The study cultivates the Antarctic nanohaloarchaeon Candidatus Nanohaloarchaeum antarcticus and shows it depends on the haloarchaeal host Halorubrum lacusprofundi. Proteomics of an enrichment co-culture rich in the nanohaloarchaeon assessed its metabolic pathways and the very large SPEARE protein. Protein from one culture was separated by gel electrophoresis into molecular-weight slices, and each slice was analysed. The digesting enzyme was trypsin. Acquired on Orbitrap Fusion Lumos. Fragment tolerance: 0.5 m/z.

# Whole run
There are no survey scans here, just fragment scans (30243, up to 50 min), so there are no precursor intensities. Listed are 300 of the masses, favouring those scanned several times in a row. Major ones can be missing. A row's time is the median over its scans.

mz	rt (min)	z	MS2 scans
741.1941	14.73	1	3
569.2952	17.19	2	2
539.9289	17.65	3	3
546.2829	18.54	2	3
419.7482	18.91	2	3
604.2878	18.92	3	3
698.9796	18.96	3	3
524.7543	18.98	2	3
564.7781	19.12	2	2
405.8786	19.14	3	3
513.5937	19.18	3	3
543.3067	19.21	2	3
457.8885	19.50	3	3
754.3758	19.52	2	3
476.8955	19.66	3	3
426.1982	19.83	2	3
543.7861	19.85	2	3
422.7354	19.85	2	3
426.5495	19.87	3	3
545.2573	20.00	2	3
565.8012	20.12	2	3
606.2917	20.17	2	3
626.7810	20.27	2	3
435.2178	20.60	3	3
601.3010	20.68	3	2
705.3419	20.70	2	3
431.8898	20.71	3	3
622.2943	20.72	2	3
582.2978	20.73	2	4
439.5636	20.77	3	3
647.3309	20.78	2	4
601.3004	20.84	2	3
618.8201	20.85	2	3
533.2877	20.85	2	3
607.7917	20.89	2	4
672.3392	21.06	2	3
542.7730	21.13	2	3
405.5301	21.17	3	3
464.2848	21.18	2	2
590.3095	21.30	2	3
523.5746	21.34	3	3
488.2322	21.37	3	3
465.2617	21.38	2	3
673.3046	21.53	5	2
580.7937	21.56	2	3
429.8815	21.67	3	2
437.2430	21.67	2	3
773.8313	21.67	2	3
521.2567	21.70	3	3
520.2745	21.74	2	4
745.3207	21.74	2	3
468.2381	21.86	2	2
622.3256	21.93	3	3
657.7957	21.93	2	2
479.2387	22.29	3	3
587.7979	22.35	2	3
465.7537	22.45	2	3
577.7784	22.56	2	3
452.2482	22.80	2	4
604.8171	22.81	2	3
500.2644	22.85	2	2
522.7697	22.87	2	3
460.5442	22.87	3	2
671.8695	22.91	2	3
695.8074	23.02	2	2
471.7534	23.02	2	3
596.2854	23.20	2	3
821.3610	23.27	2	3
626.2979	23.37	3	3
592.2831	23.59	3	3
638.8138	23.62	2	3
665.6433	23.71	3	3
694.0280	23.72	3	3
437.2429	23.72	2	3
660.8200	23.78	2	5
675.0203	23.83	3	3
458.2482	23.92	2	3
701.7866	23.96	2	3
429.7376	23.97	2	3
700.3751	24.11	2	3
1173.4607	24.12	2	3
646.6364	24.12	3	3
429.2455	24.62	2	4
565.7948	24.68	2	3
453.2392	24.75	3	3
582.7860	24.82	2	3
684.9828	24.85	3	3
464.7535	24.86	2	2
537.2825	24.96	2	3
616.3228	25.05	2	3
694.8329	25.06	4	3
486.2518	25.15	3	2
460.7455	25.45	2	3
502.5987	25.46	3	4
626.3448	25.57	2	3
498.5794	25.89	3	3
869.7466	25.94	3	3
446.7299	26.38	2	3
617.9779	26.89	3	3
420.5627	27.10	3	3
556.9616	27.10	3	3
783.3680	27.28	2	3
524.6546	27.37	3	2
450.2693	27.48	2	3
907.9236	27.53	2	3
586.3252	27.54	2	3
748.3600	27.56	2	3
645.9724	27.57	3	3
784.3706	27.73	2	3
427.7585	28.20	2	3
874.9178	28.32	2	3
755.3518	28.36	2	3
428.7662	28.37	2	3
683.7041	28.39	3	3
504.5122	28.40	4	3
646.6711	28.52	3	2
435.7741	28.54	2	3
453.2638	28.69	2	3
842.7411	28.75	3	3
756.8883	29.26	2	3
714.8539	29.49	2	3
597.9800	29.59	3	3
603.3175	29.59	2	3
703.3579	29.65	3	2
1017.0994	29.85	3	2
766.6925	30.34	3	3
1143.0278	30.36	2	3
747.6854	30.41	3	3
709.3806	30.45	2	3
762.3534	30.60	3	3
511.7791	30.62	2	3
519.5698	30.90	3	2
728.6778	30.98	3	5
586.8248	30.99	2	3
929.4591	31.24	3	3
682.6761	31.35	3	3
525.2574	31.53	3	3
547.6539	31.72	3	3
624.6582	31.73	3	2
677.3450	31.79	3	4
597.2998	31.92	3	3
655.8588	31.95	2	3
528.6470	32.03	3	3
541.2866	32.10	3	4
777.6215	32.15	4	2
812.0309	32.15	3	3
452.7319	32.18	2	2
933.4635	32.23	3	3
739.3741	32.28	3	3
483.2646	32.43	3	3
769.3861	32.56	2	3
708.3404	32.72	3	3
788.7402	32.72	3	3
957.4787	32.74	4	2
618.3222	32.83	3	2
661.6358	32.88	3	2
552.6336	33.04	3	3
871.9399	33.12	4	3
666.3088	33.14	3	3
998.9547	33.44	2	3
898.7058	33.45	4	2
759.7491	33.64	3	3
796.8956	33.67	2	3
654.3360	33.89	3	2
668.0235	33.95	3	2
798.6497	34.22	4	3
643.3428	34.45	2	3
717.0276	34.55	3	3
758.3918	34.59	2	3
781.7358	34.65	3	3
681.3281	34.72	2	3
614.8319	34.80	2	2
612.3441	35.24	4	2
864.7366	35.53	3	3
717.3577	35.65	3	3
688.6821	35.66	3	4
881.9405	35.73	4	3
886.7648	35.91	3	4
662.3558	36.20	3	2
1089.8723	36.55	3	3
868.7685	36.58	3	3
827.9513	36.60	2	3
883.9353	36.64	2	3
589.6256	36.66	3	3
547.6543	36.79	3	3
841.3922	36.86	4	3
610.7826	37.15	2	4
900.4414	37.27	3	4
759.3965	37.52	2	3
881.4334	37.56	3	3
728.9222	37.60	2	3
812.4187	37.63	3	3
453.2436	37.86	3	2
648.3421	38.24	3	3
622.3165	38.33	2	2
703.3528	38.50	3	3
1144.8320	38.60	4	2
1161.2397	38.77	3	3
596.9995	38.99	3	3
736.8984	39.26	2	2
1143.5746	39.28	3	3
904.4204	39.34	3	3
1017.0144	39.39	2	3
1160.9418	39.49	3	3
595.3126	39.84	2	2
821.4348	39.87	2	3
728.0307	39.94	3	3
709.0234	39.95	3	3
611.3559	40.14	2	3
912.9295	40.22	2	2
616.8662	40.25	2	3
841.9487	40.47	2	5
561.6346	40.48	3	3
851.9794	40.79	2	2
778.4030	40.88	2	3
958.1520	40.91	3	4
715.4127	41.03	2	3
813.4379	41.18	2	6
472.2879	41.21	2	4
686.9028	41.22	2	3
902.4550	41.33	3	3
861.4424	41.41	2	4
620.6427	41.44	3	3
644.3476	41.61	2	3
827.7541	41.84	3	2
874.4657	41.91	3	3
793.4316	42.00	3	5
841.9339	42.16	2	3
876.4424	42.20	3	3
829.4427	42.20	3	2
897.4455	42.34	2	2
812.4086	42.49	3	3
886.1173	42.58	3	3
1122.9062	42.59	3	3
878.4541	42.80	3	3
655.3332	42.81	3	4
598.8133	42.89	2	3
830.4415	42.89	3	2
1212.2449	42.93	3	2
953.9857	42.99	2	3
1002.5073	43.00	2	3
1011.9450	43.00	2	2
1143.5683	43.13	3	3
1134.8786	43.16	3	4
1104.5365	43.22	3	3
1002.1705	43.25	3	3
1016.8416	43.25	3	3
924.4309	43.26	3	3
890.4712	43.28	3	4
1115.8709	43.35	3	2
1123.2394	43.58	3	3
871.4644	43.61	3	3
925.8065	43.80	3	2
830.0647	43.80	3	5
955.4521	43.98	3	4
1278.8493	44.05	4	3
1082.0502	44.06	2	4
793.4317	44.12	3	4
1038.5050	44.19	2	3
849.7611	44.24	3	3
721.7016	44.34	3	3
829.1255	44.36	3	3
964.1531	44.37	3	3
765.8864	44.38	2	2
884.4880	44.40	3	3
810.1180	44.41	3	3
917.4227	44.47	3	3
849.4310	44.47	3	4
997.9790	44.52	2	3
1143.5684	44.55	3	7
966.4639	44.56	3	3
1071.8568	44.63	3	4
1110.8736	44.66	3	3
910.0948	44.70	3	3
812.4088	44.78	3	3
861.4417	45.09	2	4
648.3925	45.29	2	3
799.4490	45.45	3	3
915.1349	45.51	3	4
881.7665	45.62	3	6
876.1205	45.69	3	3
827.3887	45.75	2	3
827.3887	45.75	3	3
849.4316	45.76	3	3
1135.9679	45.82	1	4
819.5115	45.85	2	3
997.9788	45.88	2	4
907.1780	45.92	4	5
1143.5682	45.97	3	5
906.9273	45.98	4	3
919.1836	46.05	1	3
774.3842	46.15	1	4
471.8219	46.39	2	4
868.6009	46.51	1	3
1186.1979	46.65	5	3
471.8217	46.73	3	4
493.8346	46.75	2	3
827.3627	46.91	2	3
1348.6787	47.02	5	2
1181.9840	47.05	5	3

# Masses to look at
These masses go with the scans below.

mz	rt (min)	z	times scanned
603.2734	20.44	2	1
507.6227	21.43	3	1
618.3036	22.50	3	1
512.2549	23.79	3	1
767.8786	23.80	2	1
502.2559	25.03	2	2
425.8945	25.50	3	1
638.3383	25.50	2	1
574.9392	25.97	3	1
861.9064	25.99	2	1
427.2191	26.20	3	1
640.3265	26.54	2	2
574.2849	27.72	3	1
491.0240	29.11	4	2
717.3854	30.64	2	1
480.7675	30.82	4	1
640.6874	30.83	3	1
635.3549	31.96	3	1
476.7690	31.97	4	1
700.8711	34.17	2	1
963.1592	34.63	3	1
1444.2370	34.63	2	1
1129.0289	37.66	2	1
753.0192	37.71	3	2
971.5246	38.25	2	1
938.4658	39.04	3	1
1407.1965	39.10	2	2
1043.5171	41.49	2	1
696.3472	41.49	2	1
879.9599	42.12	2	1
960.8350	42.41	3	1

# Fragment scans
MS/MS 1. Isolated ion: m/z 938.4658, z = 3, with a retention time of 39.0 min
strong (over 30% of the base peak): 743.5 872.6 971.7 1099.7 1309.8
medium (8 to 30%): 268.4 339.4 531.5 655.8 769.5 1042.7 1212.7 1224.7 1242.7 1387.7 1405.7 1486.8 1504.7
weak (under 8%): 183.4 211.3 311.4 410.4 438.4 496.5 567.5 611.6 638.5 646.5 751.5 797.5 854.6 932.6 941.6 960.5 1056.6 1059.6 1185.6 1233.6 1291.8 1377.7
Best candidate: TATGDPLLGDDEGYVPLGAVEPDLGSVR
Confidence: very strong, 99%
Peak assignments: 531.5 -> y5, 646.5 -> y6, 743.5 -> y7, 872.6 -> y8, 971.7 -> y9, 1042.7 -> y10, 1099.7 -> y11, 1212.7 -> y12, 1309.8 -> y13, 655.8 -> y13++, 769.5 -> b8, 941.6 -> b10, 1056.6 -> b11, 1185.6 -> b12, 1242.7 -> b13, 1405.7 -> b14, 1504.7 -> b15, 854.6 -> y8-H2O, 1291.8 -> y13-H2O, 638.5 -> b7-H2O, 751.5 -> b8-H2O, 1224.7 -> b13-H2O, 1387.7 -> b14-H2O, 1486.8 -> b15-H2O, 932.6 -> parent-H2O+++

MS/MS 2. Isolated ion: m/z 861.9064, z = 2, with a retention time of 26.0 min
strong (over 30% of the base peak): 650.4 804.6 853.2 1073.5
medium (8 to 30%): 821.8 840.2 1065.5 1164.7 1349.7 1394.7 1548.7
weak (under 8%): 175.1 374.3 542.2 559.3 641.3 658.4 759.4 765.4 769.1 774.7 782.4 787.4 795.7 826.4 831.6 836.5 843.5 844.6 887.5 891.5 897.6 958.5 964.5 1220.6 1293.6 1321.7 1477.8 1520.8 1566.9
Best candidate: DGRTEVTQADFEQAR
Confidence: very strong, 99%
Peak assignments: 175.1 -> y1, 374.3 -> y3, 650.4 -> y5, 765.4 -> y6, 836.5 -> y7, 964.5 -> y8, 1065.5 -> y9, 1164.7 -> y10, 1293.6 -> y11, 1394.7 -> y12, 804.6 -> y14++, 559.3 -> b5, 658.4 -> b6, 759.4 -> b7, 887.5 -> b8, 958.5 -> b9, 1073.5 -> b10, 1220.6 -> b11, 1349.7 -> b12, 1477.8 -> b13, 1548.7 -> b14, 542.2 -> b5-NH3, 641.3 -> b6-NH3, 1321.7 -> a12, 1520.8 -> a14, 853.2 -> parent-H2O++

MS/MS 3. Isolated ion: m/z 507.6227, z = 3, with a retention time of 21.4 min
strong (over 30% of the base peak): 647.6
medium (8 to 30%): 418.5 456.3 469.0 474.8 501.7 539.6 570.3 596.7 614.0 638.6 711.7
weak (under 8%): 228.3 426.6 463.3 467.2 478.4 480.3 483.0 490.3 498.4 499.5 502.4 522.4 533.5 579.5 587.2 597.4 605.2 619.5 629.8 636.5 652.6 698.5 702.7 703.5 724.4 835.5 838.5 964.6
Best candidate: VKTDIEHKNPALR
Confidence: very strong, 99%
Peak assignments: 456.3 -> y4, 570.3 -> y5, 698.5 -> y6, 835.5 -> y7, 418.5 -> y7++, 964.6 -> y8, 483.0 -> y8++, 539.6 -> y9++, 596.7 -> y10++, 647.6 -> y11++, 711.7 -> y12++, 228.3 -> b2, 533.5 -> b9++, 638.6 -> y11-H2O++, 469.0 -> y12-H2O+++ or y12-NH3+++, 501.7 -> parent-H2O+++

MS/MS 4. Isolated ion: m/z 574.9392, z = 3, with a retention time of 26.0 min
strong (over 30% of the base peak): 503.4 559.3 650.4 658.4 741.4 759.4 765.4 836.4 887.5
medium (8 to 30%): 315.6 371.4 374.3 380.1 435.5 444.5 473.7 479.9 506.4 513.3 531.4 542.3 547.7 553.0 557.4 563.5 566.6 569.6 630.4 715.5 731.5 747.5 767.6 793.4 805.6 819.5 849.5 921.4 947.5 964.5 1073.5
Same neutral mass as scan 2, at another charge and at about the same time. The peaks in common include scan 2's b7, b8, b10, y3, y5, y6, y7 and y8.
Best candidate: DGRTEVTQADFEQAR
Confidence: very strong, 99%
Peak assignments: 374.3 -> y3, 503.4 -> y4, 650.4 -> y5, 765.4 -> y6, 836.4 -> y7, 964.5 -> y8, 559.3 -> b5, 658.4 -> b6, 759.4 -> b7, 380.1 -> b7++, 887.5 -> b8, 444.5 -> b8++, 479.9 -> b9++, 1073.5 -> b10, 747.5 -> y6-H2O, 819.5 -> y7-NH3, 947.5 -> y8-NH3, 542.3 -> b5-NH3, 741.4 -> b7-H2O, 371.4 -> b7-H2O++, 435.5 -> b8-H2O++, 630.4 -> a6

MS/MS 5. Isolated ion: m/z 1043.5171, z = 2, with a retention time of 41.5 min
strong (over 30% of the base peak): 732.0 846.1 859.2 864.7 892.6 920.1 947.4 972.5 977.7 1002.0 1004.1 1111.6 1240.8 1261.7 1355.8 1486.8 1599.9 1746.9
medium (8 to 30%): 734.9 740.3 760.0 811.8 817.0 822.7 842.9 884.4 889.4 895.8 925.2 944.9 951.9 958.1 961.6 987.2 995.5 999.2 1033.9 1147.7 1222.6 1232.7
Best candidate: NPGAFLMDEPLANLDAELR
Confidence: strong, 90%
Peak assignments: 1111.6 -> y10, 1240.8 -> y11, 1355.8 -> y12, 1486.8 -> y13, 1599.9 -> y14, 1746.9 -> y15, 884.4 -> y8-NH3, 1222.6 -> y11-H2O, 734.9 -> y13-H2O++

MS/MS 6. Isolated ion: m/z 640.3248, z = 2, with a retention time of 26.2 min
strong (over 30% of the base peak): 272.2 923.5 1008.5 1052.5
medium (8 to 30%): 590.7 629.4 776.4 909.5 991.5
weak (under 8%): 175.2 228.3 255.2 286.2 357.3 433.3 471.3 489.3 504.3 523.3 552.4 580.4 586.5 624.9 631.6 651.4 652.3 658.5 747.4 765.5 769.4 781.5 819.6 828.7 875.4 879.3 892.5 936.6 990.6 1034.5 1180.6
Best candidate: VKEFFNQDPR
Confidence: very strong, 99%
Peak assignments: 175.2 -> y1, 272.2 -> y2, 629.4 -> y5, 776.4 -> y6, 923.5 -> y7, 1052.5 -> y8, 1180.6 -> y9, 590.7 -> y9++, 228.3 -> b2, 357.3 -> b3, 504.3 -> b4, 651.4 -> b5, 765.5 -> b6, 1008.5 -> b8, 255.2 -> y2-NH3, 1034.5 -> y8-H2O, 747.4 -> b6-H2O, 875.4 -> b7-H2O, 990.6 -> b8-H2O, 991.5 -> b8-NH3, 652.3 -> b5 13C

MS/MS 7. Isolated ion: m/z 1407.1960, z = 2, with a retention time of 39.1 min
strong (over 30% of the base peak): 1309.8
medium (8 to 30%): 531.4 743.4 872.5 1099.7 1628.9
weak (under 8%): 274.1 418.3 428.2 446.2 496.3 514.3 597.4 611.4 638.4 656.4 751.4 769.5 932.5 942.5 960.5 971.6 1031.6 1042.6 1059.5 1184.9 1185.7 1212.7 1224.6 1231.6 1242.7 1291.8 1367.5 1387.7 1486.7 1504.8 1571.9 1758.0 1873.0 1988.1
Same neutral mass as scan 1, in a different charge state and at about the same time. The peaks in common include scan 1's y5, y7, y8, y9, y10, y11, y12 and y13.
Best candidate: TATGDPLLGDDEGYVPLGAVEPDLGSVR
Confidence: very strong, 99%
Peak assignments: 531.4 -> y5, 743.4 -> y7, 872.5 -> y8, 971.6 -> y9, 1042.6 -> y10, 1099.7 -> y11, 1212.7 -> y12, 1309.8 -> y13, 1571.9 -> y15, 1628.9 -> y16, 1758.0 -> y17, 1873.0 -> y18, 1988.1 -> y19, 1184.9 -> y23++, 446.2 -> b5, 656.4 -> b7, 769.5 -> b8, 1185.7 -> b12, 1242.7 -> b13, 1504.8 -> b15, 514.3 -> y5-NH3, 1291.8 -> y13-H2O, 428.2 -> b5-H2O, 638.4 -> b7-H2O, 751.4 -> b8-H2O, 1224.6 -> b13-H2O, 1387.7 -> b14-H2O, 1486.7 -> b15-H2O

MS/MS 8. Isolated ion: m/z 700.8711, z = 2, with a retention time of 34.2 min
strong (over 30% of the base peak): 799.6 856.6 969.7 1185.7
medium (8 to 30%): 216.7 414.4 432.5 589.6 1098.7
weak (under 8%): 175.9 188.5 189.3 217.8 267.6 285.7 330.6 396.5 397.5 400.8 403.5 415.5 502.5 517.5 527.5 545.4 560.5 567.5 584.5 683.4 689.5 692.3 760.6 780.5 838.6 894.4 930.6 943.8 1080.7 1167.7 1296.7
Best candidate: NTSEIGPISVLDR
Confidence: very strong, 99%
Peak assignments: 403.5 -> y3, 502.5 -> y4, 589.6 -> y5, 799.6 -> y7, 856.6 -> y8, 969.7 -> y9, 1098.7 -> y10, 1185.7 -> y11, 432.5 -> b4, 545.4 -> b5, 838.6 -> y8-H2O, 1080.7 -> y10-H2O, 1167.7 -> y11-H2O, 414.4 -> b4-H2O, 527.5 -> b5-H2O, 517.5 -> a5, 415.5 -> b4-H2O 13C

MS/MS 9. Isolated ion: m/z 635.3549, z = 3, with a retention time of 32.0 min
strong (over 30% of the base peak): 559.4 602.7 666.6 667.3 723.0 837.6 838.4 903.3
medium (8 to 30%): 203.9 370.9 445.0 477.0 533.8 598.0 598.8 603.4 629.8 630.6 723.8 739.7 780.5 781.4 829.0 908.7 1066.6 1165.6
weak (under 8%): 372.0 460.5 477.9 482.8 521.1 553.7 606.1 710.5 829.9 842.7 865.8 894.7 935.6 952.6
Best candidate: VMNDLHEIGGVPVVLRR
Confidence: very strong, 99%
Peak assignments: 739.7 -> y6, 838.4 -> y7, 598.0 -> y11++, 666.6 -> y12++, 445.0 -> y12+++, 723.0 -> y13++, 482.8 -> y13+++, 780.5 -> y14++, 521.1 -> y14+++, 837.6 -> y15++, 903.3 -> y16++, 602.7 -> y16+++, 460.5 -> b4, 710.5 -> b6, 1066.6 -> b10, 1165.6 -> b11, 865.8 -> b16++, 477.0 -> b8++ or y9++, 533.8 -> b10++ or y10++, 629.8 -> parent-H2O+++

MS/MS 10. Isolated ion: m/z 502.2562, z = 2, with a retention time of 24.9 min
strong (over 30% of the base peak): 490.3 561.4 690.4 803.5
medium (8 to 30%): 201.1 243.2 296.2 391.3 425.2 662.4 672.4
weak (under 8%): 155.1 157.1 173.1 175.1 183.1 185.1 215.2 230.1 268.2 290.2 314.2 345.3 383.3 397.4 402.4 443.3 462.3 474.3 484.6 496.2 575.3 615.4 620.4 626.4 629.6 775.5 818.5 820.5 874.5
Best candidate: EAIEAVTDR
Confidence: very strong, 99%
Peak assignments: 175.1 -> y1, 290.2 -> y2, 391.3 -> y3, 490.3 -> y4, 561.4 -> y5, 690.4 -> y6, 803.5 -> y7, 402.4 -> y7++, 874.5 -> y8, 201.1 -> b2, 314.2 -> b3, 443.3 -> b4, 157.1 -> y1-H2O, 672.4 -> y6-H2O, 183.1 -> b2-H2O, 296.2 -> b3-H2O, 425.2 -> b4-H2O, 496.2 -> b5-H2O, 173.1 -> a2

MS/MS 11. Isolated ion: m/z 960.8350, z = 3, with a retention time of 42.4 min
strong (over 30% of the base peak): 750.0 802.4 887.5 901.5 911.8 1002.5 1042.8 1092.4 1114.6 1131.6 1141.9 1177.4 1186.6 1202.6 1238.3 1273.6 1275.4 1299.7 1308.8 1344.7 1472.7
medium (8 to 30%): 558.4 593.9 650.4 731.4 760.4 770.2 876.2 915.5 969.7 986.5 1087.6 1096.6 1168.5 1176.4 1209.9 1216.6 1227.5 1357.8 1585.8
Best candidate: ETTPVAVVFDAPDLVDDQLWPQLRR
Confidence: strong, 90%
Peak assignments: 1096.6 -> y8, 770.2 -> y12++, 876.2 -> y14++, 911.8 -> y15++, 1042.8 -> y17++, 1092.4 -> y18++, 1141.9 -> y19++, 1177.4 -> y20++, 1275.4 -> y22++, 1227.5 -> b12, 1168.5 -> y20-H2O++ or y20-NH3++

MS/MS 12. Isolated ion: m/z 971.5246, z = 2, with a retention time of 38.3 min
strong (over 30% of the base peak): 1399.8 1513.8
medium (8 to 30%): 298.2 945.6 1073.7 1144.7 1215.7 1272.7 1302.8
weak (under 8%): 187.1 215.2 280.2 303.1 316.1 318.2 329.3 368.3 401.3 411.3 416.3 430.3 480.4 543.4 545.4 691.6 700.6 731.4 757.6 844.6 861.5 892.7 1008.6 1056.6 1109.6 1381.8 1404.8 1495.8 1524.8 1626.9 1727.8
Best candidate: ITTINPSAAQTLWEIGAR
Confidence: very strong, 99%
Peak assignments: 303.1 -> y3, 416.3 -> y4, 545.4 -> y5, 731.4 -> y6, 844.6 -> y7, 945.6 -> y8, 1073.7 -> y9, 1144.7 -> y10, 1215.7 -> y11, 1302.8 -> y12, 1399.8 -> y13, 700.6 -> y13++, 1513.8 -> y14, 757.6 -> y14++, 1626.9 -> y15, 1727.8 -> y16, 215.2 -> b2, 543.4 -> b5, 1056.6 -> y9-NH3, 1381.8 -> y13-H2O, 1495.8 -> y14-H2O, 298.2 -> b3-H2O, 411.3 -> b4-H2O, 187.1 -> a2

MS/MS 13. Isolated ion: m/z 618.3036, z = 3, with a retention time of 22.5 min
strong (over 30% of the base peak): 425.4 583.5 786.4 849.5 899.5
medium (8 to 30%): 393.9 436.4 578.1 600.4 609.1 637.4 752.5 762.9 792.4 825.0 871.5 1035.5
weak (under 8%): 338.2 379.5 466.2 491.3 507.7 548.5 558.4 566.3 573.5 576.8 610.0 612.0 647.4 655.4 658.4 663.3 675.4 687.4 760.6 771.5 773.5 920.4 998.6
Best candidate: unidentified

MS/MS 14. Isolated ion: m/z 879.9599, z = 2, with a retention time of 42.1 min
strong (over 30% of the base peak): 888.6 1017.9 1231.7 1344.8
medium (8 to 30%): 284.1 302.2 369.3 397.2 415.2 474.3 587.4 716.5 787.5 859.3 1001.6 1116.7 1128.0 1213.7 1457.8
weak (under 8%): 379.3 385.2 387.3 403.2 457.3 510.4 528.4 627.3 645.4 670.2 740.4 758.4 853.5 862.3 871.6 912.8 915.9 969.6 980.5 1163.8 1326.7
Best candidate: EATLIDDLTAEIAQGAK
Confidence: very strong, 99%
Peak assignments: 403.2 -> y4, 474.3 -> y5, 587.4 -> y6, 716.5 -> y7, 787.5 -> y8, 888.6 -> y9, 1001.6 -> y10, 1116.7 -> y11, 1231.7 -> y12, 1344.8 -> y13, 1457.8 -> y14, 302.2 -> b3, 415.2 -> b4, 528.4 -> b5, 758.4 -> b7, 457.3 -> y5-NH3, 1213.7 -> y12-H2O, 1326.7 -> y13-H2O, 284.1 -> b3-H2O, 397.2 -> b4-H2O, 510.4 -> b5-H2O, 740.4 -> b7-H2O, 853.5 -> b8-H2O, 387.3 -> a4

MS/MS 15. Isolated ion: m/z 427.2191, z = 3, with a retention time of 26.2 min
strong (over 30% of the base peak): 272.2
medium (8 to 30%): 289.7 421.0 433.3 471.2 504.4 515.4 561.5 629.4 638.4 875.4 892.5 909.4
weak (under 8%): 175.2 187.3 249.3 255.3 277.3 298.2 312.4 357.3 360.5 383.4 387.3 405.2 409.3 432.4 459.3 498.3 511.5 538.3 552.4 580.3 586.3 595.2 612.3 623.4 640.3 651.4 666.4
The same neutral mass as scan 6, in a different charge state and at about the same time. Recurring here: that scan's b3, b4, b5, y1, y2 and y5.
Best candidate: VKEFFNQDPR
Confidence: very strong, 99%
Peak assignments: 175.2 -> y1, 272.2 -> y2, 387.3 -> y3, 515.4 -> y4, 629.4 -> y5, 357.3 -> b3, 504.4 -> b4, 651.4 -> b5, 383.4 -> b6++, 255.3 -> y2-NH3, 498.3 -> y4-NH3, 612.3 -> y5-NH3, 875.4 -> b7-H2O

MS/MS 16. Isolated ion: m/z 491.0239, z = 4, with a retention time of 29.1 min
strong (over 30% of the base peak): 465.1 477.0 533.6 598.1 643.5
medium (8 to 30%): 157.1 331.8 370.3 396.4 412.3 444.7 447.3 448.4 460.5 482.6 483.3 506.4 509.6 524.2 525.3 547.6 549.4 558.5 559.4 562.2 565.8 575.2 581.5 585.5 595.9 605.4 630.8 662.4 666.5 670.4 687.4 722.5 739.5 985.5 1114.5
Best candidate: (cam)-VMNDLHEIGGVPVVLRR
Confidence: very weak, 25%
Alternatives: VMND(cam)LHEIGGVPVVLRR (very weak, 15%); VMNDLH(cam)EIGGVPVVLRR (very weak, 15%); VM(cam)NDLHEIGGVPVVLRR (very weak, 10%)
Localization is not certain.
Peak assignments for the first candidate: 739.5 -> y6, 370.3 -> y6++, 448.4 -> y8++, 477.0 -> y9++, 533.6 -> y10++, 598.1 -> y11++, 666.5 -> y12++, 482.6 -> y13+++, 562.2 -> b10++, 157.1 -> b1 or y1-H2O

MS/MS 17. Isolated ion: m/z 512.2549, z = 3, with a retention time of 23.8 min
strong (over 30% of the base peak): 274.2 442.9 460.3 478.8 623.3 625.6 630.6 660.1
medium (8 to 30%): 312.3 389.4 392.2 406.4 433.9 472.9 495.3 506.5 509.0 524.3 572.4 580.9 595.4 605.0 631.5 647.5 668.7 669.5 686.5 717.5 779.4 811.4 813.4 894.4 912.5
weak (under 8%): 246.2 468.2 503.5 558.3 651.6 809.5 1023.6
Best candidate: TPQGKEDGVYADVR
Confidence: very strong, 99%
Peak assignments: 274.2 -> y2, 389.4 -> y3, 460.3 -> y4, 623.3 -> y5, 779.4 -> y7, 894.4 -> y8, 1023.6 -> y9, 605.0 -> y11++, 668.7 -> y12++, 717.5 -> y13++, 478.8 -> y13+++, 813.4 -> b8, 912.5 -> b9, 503.5 -> y9-H2O++, 660.1 -> y12-H2O++, 495.3 -> b5-NH3, 312.3 -> y5++ or b6-H2O++, 506.5 -> parent-H2O+++

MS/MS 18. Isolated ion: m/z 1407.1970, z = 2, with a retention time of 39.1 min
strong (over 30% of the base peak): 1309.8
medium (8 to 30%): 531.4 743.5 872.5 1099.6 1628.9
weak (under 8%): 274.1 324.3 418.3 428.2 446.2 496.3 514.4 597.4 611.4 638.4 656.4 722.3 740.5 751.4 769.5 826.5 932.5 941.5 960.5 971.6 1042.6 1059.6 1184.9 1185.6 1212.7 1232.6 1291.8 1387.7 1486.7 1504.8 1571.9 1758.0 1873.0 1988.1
The same precursor as scan 7 and at about the same time. The peaks in common include scan 7's y11, y12, y13, y15, y16, y17, y18 and y19.
Best candidate: TATGDPLLGDDEGYVPLGAVEPDLGSVR
Confidence: very strong, 99%
Peak assignments: 531.4 -> y5, 743.5 -> y7, 872.5 -> y8, 971.6 -> y9, 1042.6 -> y10, 1099.6 -> y11, 1212.7 -> y12, 1309.8 -> y13, 1571.9 -> y15, 1628.9 -> y16, 1758.0 -> y17, 1873.0 -> y18, 1988.1 -> y19, 446.2 -> b5, 656.4 -> b7, 769.5 -> b8, 826.5 -> b9, 941.5 -> b10, 1185.6 -> b12, 1504.8 -> b15, 514.4 -> y5-NH3, 1291.8 -> y13-H2O, 428.2 -> b5-H2O, 638.4 -> b7-H2O, 751.4 -> b8-H2O, 1387.7 -> b14-H2O, 1486.7 -> b15-H2O

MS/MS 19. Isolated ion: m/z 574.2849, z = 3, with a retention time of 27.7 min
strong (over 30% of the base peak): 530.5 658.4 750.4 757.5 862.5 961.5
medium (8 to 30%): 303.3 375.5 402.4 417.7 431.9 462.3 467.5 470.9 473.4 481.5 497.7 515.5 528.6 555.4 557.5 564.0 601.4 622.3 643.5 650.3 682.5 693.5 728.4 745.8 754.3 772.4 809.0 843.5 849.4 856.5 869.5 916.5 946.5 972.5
Best candidate: TNDGRIDPVGAC(cam)VGMR with an M+3 precursor
Confidence: moderate, 70%
Peak assignments: 462.3 -> y4, 622.3 -> y5, 693.5 -> y6, 750.4 -> y7, 849.4 -> y8, 946.5 -> y9, 809.0 -> y15++, 869.5 -> b8, 772.4 -> b7 or b15++

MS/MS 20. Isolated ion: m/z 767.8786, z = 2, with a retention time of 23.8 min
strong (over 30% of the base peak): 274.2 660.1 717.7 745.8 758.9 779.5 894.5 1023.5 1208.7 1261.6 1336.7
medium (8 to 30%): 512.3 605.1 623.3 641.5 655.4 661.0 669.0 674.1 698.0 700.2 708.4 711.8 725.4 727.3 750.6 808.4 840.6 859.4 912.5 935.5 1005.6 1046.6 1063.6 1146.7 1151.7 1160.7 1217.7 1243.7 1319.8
The same neutral mass as scan 17, in a different charge state and at about the same time. The peaks in common include scan 17's b9, y2, y7, y8, y9, y11++, y12++ and y13++.
Best candidate: TPQGKEDGVYADVR
Confidence: very strong, 99%
Peak assignments: 274.2 -> y2, 779.5 -> y7, 894.5 -> y8, 1023.5 -> y9, 1151.7 -> y10, 1208.7 -> y11, 605.1 -> y11++, 1336.7 -> y12, 669.0 -> y12++, 717.7 -> y13++, 512.3 -> b5, 641.5 -> b6, 912.5 -> b9, 1146.7 -> b11, 1261.6 -> b12, 1005.6 -> y9-H2O, 1319.8 -> y12-NH3, 660.1 -> y12-H2O++, 708.4 -> y13-H2O++, 1243.7 -> b12-H2O, 623.3 -> y5 or b6-H2O, 758.9 -> parent-H2O++

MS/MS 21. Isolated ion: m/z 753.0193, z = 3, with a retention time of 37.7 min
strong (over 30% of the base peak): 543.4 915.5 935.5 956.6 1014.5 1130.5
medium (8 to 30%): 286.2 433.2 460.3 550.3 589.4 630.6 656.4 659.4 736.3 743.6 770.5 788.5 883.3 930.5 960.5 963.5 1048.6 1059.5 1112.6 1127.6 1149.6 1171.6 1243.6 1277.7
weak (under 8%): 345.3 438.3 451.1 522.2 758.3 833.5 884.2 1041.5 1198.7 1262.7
Best candidate: AVTDLEEGDEALVYYEDVAR
Confidence: very strong, 99%
Peak assignments: 345.3 -> y3, 460.3 -> y4, 589.4 -> y5, 915.5 -> y7, 1014.5 -> y8, 1127.6 -> y9, 1198.7 -> y10, 935.5 -> y16++, 758.3 -> b7, 930.5 -> b9, 1059.5 -> b10, 1130.5 -> b11, 1243.6 -> b12, 1041.5 -> b10-H2O, 1112.6 -> b11-H2O

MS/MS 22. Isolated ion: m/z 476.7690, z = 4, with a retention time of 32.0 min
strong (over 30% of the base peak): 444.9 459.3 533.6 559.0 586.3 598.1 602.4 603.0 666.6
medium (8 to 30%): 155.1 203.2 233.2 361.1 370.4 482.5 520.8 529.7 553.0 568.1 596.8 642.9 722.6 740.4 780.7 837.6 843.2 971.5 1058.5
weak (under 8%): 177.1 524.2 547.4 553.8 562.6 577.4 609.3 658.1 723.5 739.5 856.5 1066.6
The same neutral mass as scan 9, in a different charge state and at about the same time. The peaks in common include that scan's y11++, y12++, y12+++, y13+++, y14++, y14+++, y15++ and y16+++.
Best candidate: VMNDLHEIGGVPVVLRR
Confidence: very strong, 99%
Peak assignments: 739.5 -> y6, 370.4 -> y6++, 533.6 -> y10++, 598.1 -> y11++, 666.6 -> y12++, 444.9 -> y12+++, 482.5 -> y13+++, 780.7 -> y14++, 520.8 -> y14+++, 837.6 -> y15++, 559.0 -> y15+++, 602.4 -> y16+++, 1066.6 -> b10, 577.4 -> b16+++, 856.5 -> b16-H2O++, 203.2 -> a2

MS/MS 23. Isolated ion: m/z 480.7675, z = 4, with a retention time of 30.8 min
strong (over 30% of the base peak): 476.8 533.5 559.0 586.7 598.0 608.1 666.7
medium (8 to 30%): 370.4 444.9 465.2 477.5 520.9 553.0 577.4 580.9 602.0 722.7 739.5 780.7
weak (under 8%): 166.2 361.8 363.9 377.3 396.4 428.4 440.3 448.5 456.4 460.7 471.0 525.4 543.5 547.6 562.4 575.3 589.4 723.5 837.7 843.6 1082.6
Compared with scan 22, the neutral mass is about 15.99 Da heavier. The peaks in common include that scan's y10++, y11++, y12++, y12+++, y14++, y14+++, y15++ and y15+++. Shifted by that mass, divided by the ion's charge: that scan's b10 to 1082.6, y16+++ to 608.1.
Best candidate: VM(ox)NDLHEIGGVPVVLRR
Confidence: very strong, 99%
Peak assignments: 166.2 -> y2++, 543.5 -> y4, 739.5 -> y6, 370.4 -> y6++, 448.5 -> y8++, 533.5 -> y10++, 598.0 -> y11++, 666.7 -> y12++, 444.9 -> y12+++, 780.7 -> y14++, 520.9 -> y14+++, 837.7 -> y15++, 559.0 -> y15+++, 608.1 -> y16+++, 589.4 -> b5, 363.9 -> b6++, 428.4 -> b7++, 1082.6 -> b10, 525.4 -> y4-H2O, 722.7 -> y13++ or y6-NH3

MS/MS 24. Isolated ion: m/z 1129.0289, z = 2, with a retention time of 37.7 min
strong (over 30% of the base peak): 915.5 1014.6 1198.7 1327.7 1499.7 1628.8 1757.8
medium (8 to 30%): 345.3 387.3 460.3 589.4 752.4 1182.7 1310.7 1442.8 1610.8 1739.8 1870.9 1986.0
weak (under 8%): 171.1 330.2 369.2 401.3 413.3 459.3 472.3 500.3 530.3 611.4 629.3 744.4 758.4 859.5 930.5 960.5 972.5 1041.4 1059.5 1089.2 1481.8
Same neutral mass as scan 21, at another charge and at about the same time. The peaks in common include that scan's b9, b10, y3, y4, y5, y7, y8 and y10.
Best candidate: AVTDLEEGDEALVYYEDVAR
Confidence: very strong, 99%
Peak assignments: 345.3 -> y3, 460.3 -> y4, 589.4 -> y5, 752.4 -> y6, 915.5 -> y7, 1014.6 -> y8, 1198.7 -> y10, 1327.7 -> y11, 1442.8 -> y12, 1499.7 -> y13, 1628.8 -> y14, 1757.8 -> y15, 1870.9 -> y16, 1986.0 -> y17, 171.1 -> b2, 387.3 -> b4, 500.3 -> b5, 629.3 -> b6, 758.4 -> b7, 930.5 -> b9, 1059.5 -> b10, 1310.7 -> y11-NH3, 1481.8 -> y13-H2O, 1610.8 -> y14-H2O, 1739.8 -> y15-H2O, 369.2 -> b4-H2O, 611.4 -> b6-H2O, 1041.4 -> b10-H2O, 472.3 -> a5

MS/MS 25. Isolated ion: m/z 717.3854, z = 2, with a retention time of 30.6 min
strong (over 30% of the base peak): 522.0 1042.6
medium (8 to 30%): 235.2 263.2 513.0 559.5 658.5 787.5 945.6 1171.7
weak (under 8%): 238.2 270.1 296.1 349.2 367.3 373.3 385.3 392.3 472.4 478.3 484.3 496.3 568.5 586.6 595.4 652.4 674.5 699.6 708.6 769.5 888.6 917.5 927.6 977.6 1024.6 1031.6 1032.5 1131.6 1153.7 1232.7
Best candidate: YVEPGTEVSVVVR
Confidence: very strong, 99%
Peak assignments: 373.3 -> y3, 472.4 -> y4, 559.5 -> y5, 658.5 -> y6, 787.5 -> y7, 888.6 -> y8, 945.6 -> y9, 1042.6 -> y10, 522.0 -> y10++, 1171.7 -> y11, 586.6 -> y11++, 263.2 -> b2, 392.3 -> b3, 769.5 -> y7-H2O, 385.3 -> y7-H2O++, 927.6 -> y9-H2O, 1024.6 -> y10-H2O, 513.0 -> y10-H2O++, 1153.7 -> y11-H2O, 235.2 -> a2

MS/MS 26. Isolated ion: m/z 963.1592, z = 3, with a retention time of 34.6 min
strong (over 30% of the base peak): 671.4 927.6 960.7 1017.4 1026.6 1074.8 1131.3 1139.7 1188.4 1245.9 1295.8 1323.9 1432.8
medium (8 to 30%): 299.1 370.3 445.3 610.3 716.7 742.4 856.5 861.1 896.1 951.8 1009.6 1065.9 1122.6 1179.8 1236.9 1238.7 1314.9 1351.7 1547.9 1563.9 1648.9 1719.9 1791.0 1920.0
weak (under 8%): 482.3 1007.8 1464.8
Best candidate: AGIGVDNIDIEAATDHGVIVANAPEGNVR
Confidence: very strong, 99%
Peak assignments: 445.3 -> y4, 671.4 -> y6, 742.4 -> y7, 856.5 -> y8, 927.6 -> y9, 1026.6 -> y10, 1139.7 -> y11, 1238.7 -> y12, 1295.8 -> y13, 1432.8 -> y14, 1547.9 -> y15, 1648.9 -> y16, 1719.9 -> y17, 1791.0 -> y18, 896.1 -> y18++, 1920.0 -> y19, 960.7 -> y19++, 1017.4 -> y20++, 1074.8 -> y21++, 1131.3 -> y22++, 1188.4 -> y23++, 1245.9 -> y24++, 1323.9 -> y26++, 299.1 -> b4, 1009.6 -> y10-NH3, 951.8 -> y19-H2O++, 1236.9 -> y24-H2O++, 1314.9 -> y26-H2O++, 610.3 -> b7-NH3, 1007.8 -> b21-H2O++, 370.3 -> y3-H2O or a5, 716.7 -> y21+++ or y14++, 1065.9 -> y21-H2O++ or y21-NH3++, 1122.6 -> y11-NH3 or y22-NH3++

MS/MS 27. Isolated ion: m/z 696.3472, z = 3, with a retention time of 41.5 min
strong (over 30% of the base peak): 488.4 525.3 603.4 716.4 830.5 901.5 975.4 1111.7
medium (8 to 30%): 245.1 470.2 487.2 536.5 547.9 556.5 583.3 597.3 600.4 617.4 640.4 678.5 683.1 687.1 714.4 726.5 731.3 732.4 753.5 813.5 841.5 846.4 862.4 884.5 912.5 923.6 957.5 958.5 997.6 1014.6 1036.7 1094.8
Best candidate: NPGAFLMDEPLANLDAELR with an M+1 precursor
Confidence: very strong, 99%
Peak assignments: 603.4 -> y5, 716.4 -> y6, 830.5 -> y7, 901.5 -> y8, 1014.6 -> y9, 1111.7 -> y10, 556.5 -> y10++, 678.5 -> y12++, 487.2 -> b5, 600.4 -> b6, 731.3 -> b7, 846.4 -> b8, 975.4 -> b9, 813.5 -> y7-NH3, 884.5 -> y8-NH3, 583.3 -> b6-NH3, 714.4 -> b7-NH3, 957.5 -> b9-H2O, 958.5 -> b9-NH3, 470.2 -> b5-NH3 or y4-H2O, 488.4 -> y4 or b9++, 732.4 -> b7 13C

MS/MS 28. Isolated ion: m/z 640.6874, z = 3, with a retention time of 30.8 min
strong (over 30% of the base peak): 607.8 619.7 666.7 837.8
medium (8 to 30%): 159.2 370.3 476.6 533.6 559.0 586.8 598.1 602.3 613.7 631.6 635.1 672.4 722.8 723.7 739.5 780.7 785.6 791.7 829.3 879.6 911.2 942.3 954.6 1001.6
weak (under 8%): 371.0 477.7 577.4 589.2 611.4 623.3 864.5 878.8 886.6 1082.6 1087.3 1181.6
Same neutral mass as scan 23, in a different charge state and at about the same time. The peaks in common include scan 23's y6++, y10++, y11++, y12++, y14++, y15++, y15+++ and y16+++.
Best candidate: VM(ox)NDLHEIGGVPVVLRR
Confidence: very strong, 99%
Peak assignments: 739.5 -> y6, 370.3 -> y6++, 533.6 -> y10++, 598.1 -> y11++, 666.7 -> y12++, 722.8 -> y13++, 780.7 -> y14++, 837.8 -> y15++, 559.0 -> y15+++, 911.2 -> y16++, 607.8 -> y16+++, 589.2 -> b5, 1082.6 -> b10, 1181.6 -> b11, 864.5 -> b16-H2O++, 635.1 -> parent-H2O+++

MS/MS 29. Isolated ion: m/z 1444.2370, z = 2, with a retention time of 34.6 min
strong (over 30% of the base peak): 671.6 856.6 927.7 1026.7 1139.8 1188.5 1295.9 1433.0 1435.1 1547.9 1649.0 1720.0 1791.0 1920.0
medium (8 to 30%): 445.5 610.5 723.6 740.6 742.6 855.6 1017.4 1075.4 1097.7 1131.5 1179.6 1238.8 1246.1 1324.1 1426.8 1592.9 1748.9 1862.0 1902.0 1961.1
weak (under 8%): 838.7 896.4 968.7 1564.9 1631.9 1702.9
The same neutral mass as scan 26, at another charge and at about the same time. The peaks in common include that scan's y17, y18, y18++, y19, y20++, y22++, y23++ and y26++.
Best candidate: AGIGVDNIDIEAATDHGVIVANAPEGNVR
Confidence: very strong, 99%
Peak assignments: 445.5 -> y4, 671.6 -> y6, 742.6 -> y7, 856.6 -> y8, 927.7 -> y9, 1026.7 -> y10, 1139.8 -> y11, 1238.8 -> y12, 1295.9 -> y13, 1433.0 -> y14, 1547.9 -> y15, 1649.0 -> y16, 1720.0 -> y17, 1791.0 -> y18, 896.4 -> y18++, 1920.0 -> y19, 1017.4 -> y20++, 1131.5 -> y22++, 1188.5 -> y23++, 1324.1 -> y26++, 740.6 -> b8, 855.6 -> b9, 968.7 -> b10, 1097.7 -> b11, 1592.9 -> b16, 1748.9 -> b18, 1862.0 -> b19, 1961.1 -> b20, 1702.9 -> y17-NH3, 1902.0 -> y19-H2O, 610.5 -> b7-NH3, 723.6 -> b8-NH3, 1564.9 -> a16, 1435.1 -> parent-H2O++

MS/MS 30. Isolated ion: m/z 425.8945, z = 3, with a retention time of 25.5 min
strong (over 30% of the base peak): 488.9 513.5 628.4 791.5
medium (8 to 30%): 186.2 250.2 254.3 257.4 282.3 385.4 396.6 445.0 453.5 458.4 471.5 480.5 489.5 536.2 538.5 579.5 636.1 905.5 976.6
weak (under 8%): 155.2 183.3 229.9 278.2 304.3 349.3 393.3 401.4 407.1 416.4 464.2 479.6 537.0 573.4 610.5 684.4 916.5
Best candidate: EAVANYDPIRK
Confidence: very strong, 99%
Peak assignments: 416.4 -> y3, 513.5 -> y4, 257.4 -> y4++, 628.4 -> y5, 791.5 -> y6, 396.6 -> y6++, 905.5 -> y7, 453.5 -> y7++, 976.6 -> y8, 488.9 -> y8++, 538.5 -> y9++, 186.2 -> b4++, 610.5 -> y5-H2O, 282.3 -> b3-H2O

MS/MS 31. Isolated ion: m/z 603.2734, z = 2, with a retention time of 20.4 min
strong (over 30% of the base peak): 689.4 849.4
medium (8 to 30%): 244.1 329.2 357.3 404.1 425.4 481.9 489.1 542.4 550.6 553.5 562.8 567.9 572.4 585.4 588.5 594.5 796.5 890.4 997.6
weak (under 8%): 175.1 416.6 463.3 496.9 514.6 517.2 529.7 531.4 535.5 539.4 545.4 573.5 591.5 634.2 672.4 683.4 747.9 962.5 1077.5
Best candidate: AGDIC(cam)PEC(cam)KR
Confidence: very strong, 99%
Peak assignments: 175.1 -> y1, 463.3 -> y3, 689.4 -> y5, 849.4 -> y6, 425.4 -> y6++, 962.5 -> y7, 481.9 -> y7++, 1077.5 -> y8, 539.4 -> y8++, 567.9 -> y9++, 244.1 -> b3, 357.3 -> b4, 517.2 -> b5, 672.4 -> y5-NH3, 329.2 -> a4, 594.5 -> parent-H2O++

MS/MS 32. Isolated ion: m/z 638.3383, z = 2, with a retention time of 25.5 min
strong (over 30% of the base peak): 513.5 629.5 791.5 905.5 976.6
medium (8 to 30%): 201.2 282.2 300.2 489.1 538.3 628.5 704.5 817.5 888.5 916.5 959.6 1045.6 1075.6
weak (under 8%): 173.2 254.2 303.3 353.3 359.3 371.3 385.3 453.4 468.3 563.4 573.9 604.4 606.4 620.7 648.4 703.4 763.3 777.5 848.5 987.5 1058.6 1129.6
Same neutral mass as scan 30, at another charge and at about the same time. Shared peaks include that scan's y4, y5, y6, y7, y7++, y8, y8++ and y9++.
Best candidate: EAVANYDPIRK
Confidence: very strong, 99%
Peak assignments: 303.3 -> y2, 513.5 -> y4, 628.5 -> y5, 791.5 -> y6, 905.5 -> y7, 453.4 -> y7++, 976.6 -> y8, 489.1 -> y8++, 1075.6 -> y9, 538.3 -> y9++, 573.9 -> y10++, 201.2 -> b2, 300.2 -> b3, 371.3 -> b4, 648.4 -> b6, 763.3 -> b7, 1129.6 -> b10, 888.5 -> y7-NH3, 959.6 -> y8-NH3, 1058.6 -> y9-NH3, 282.2 -> b3-H2O, 353.3 -> b4-H2O, 468.3 -> b5-NH3, 173.2 -> a2, 629.5 -> parent-H2O++

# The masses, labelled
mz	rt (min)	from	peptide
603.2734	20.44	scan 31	AGDIC(cam)PEC(cam)KR
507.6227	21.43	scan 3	VKTDIEHKNPALR
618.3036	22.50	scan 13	unlabelled
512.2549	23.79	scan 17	TPQGKEDGVYADVR
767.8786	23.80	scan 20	TPQGKEDGVYADVR
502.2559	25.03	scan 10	EAIEAVTDR
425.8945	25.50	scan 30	EAVANYDPIRK
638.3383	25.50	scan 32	EAVANYDPIRK
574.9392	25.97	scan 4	DGRTEVTQADFEQAR
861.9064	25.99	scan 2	DGRTEVTQADFEQAR
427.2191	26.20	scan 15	VKEFFNQDPR
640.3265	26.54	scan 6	VKEFFNQDPR
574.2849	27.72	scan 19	TNDGRIDPVGAC(cam)VGMR with an M+3 precursor (uncertain)
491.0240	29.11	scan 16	(cam)-VMNDLHEIGGVPVVLRR (only a guess)
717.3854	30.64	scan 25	YVEPGTEVSVVVR
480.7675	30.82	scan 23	VM(ox)NDLHEIGGVPVVLRR
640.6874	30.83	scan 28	VM(ox)NDLHEIGGVPVVLRR
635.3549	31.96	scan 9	VMNDLHEIGGVPVVLRR
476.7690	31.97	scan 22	VMNDLHEIGGVPVVLRR
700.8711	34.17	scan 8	NTSEIGPISVLDR
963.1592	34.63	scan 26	AGIGVDNIDIEAATDHGVIVANAPEGNVR
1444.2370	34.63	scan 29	AGIGVDNIDIEAATDHGVIVANAPEGNVR
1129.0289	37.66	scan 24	AVTDLEEGDEALVYYEDVAR
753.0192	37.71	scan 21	AVTDLEEGDEALVYYEDVAR
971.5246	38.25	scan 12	ITTINPSAAQTLWEIGAR
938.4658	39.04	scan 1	TATGDPLLGDDEGYVPLGAVEPDLGSVR
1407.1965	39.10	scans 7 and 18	TATGDPLLGDDEGYVPLGAVEPDLGSVR
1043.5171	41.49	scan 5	NPGAFLMDEPLANLDAELR
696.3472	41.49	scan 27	NPGAFLMDEPLANLDAELR with an M+1 precursor
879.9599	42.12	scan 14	EATLIDDLTAEIAQGAK
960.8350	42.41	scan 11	ETTPVAVVFDAPDLVDDQLWPQLRR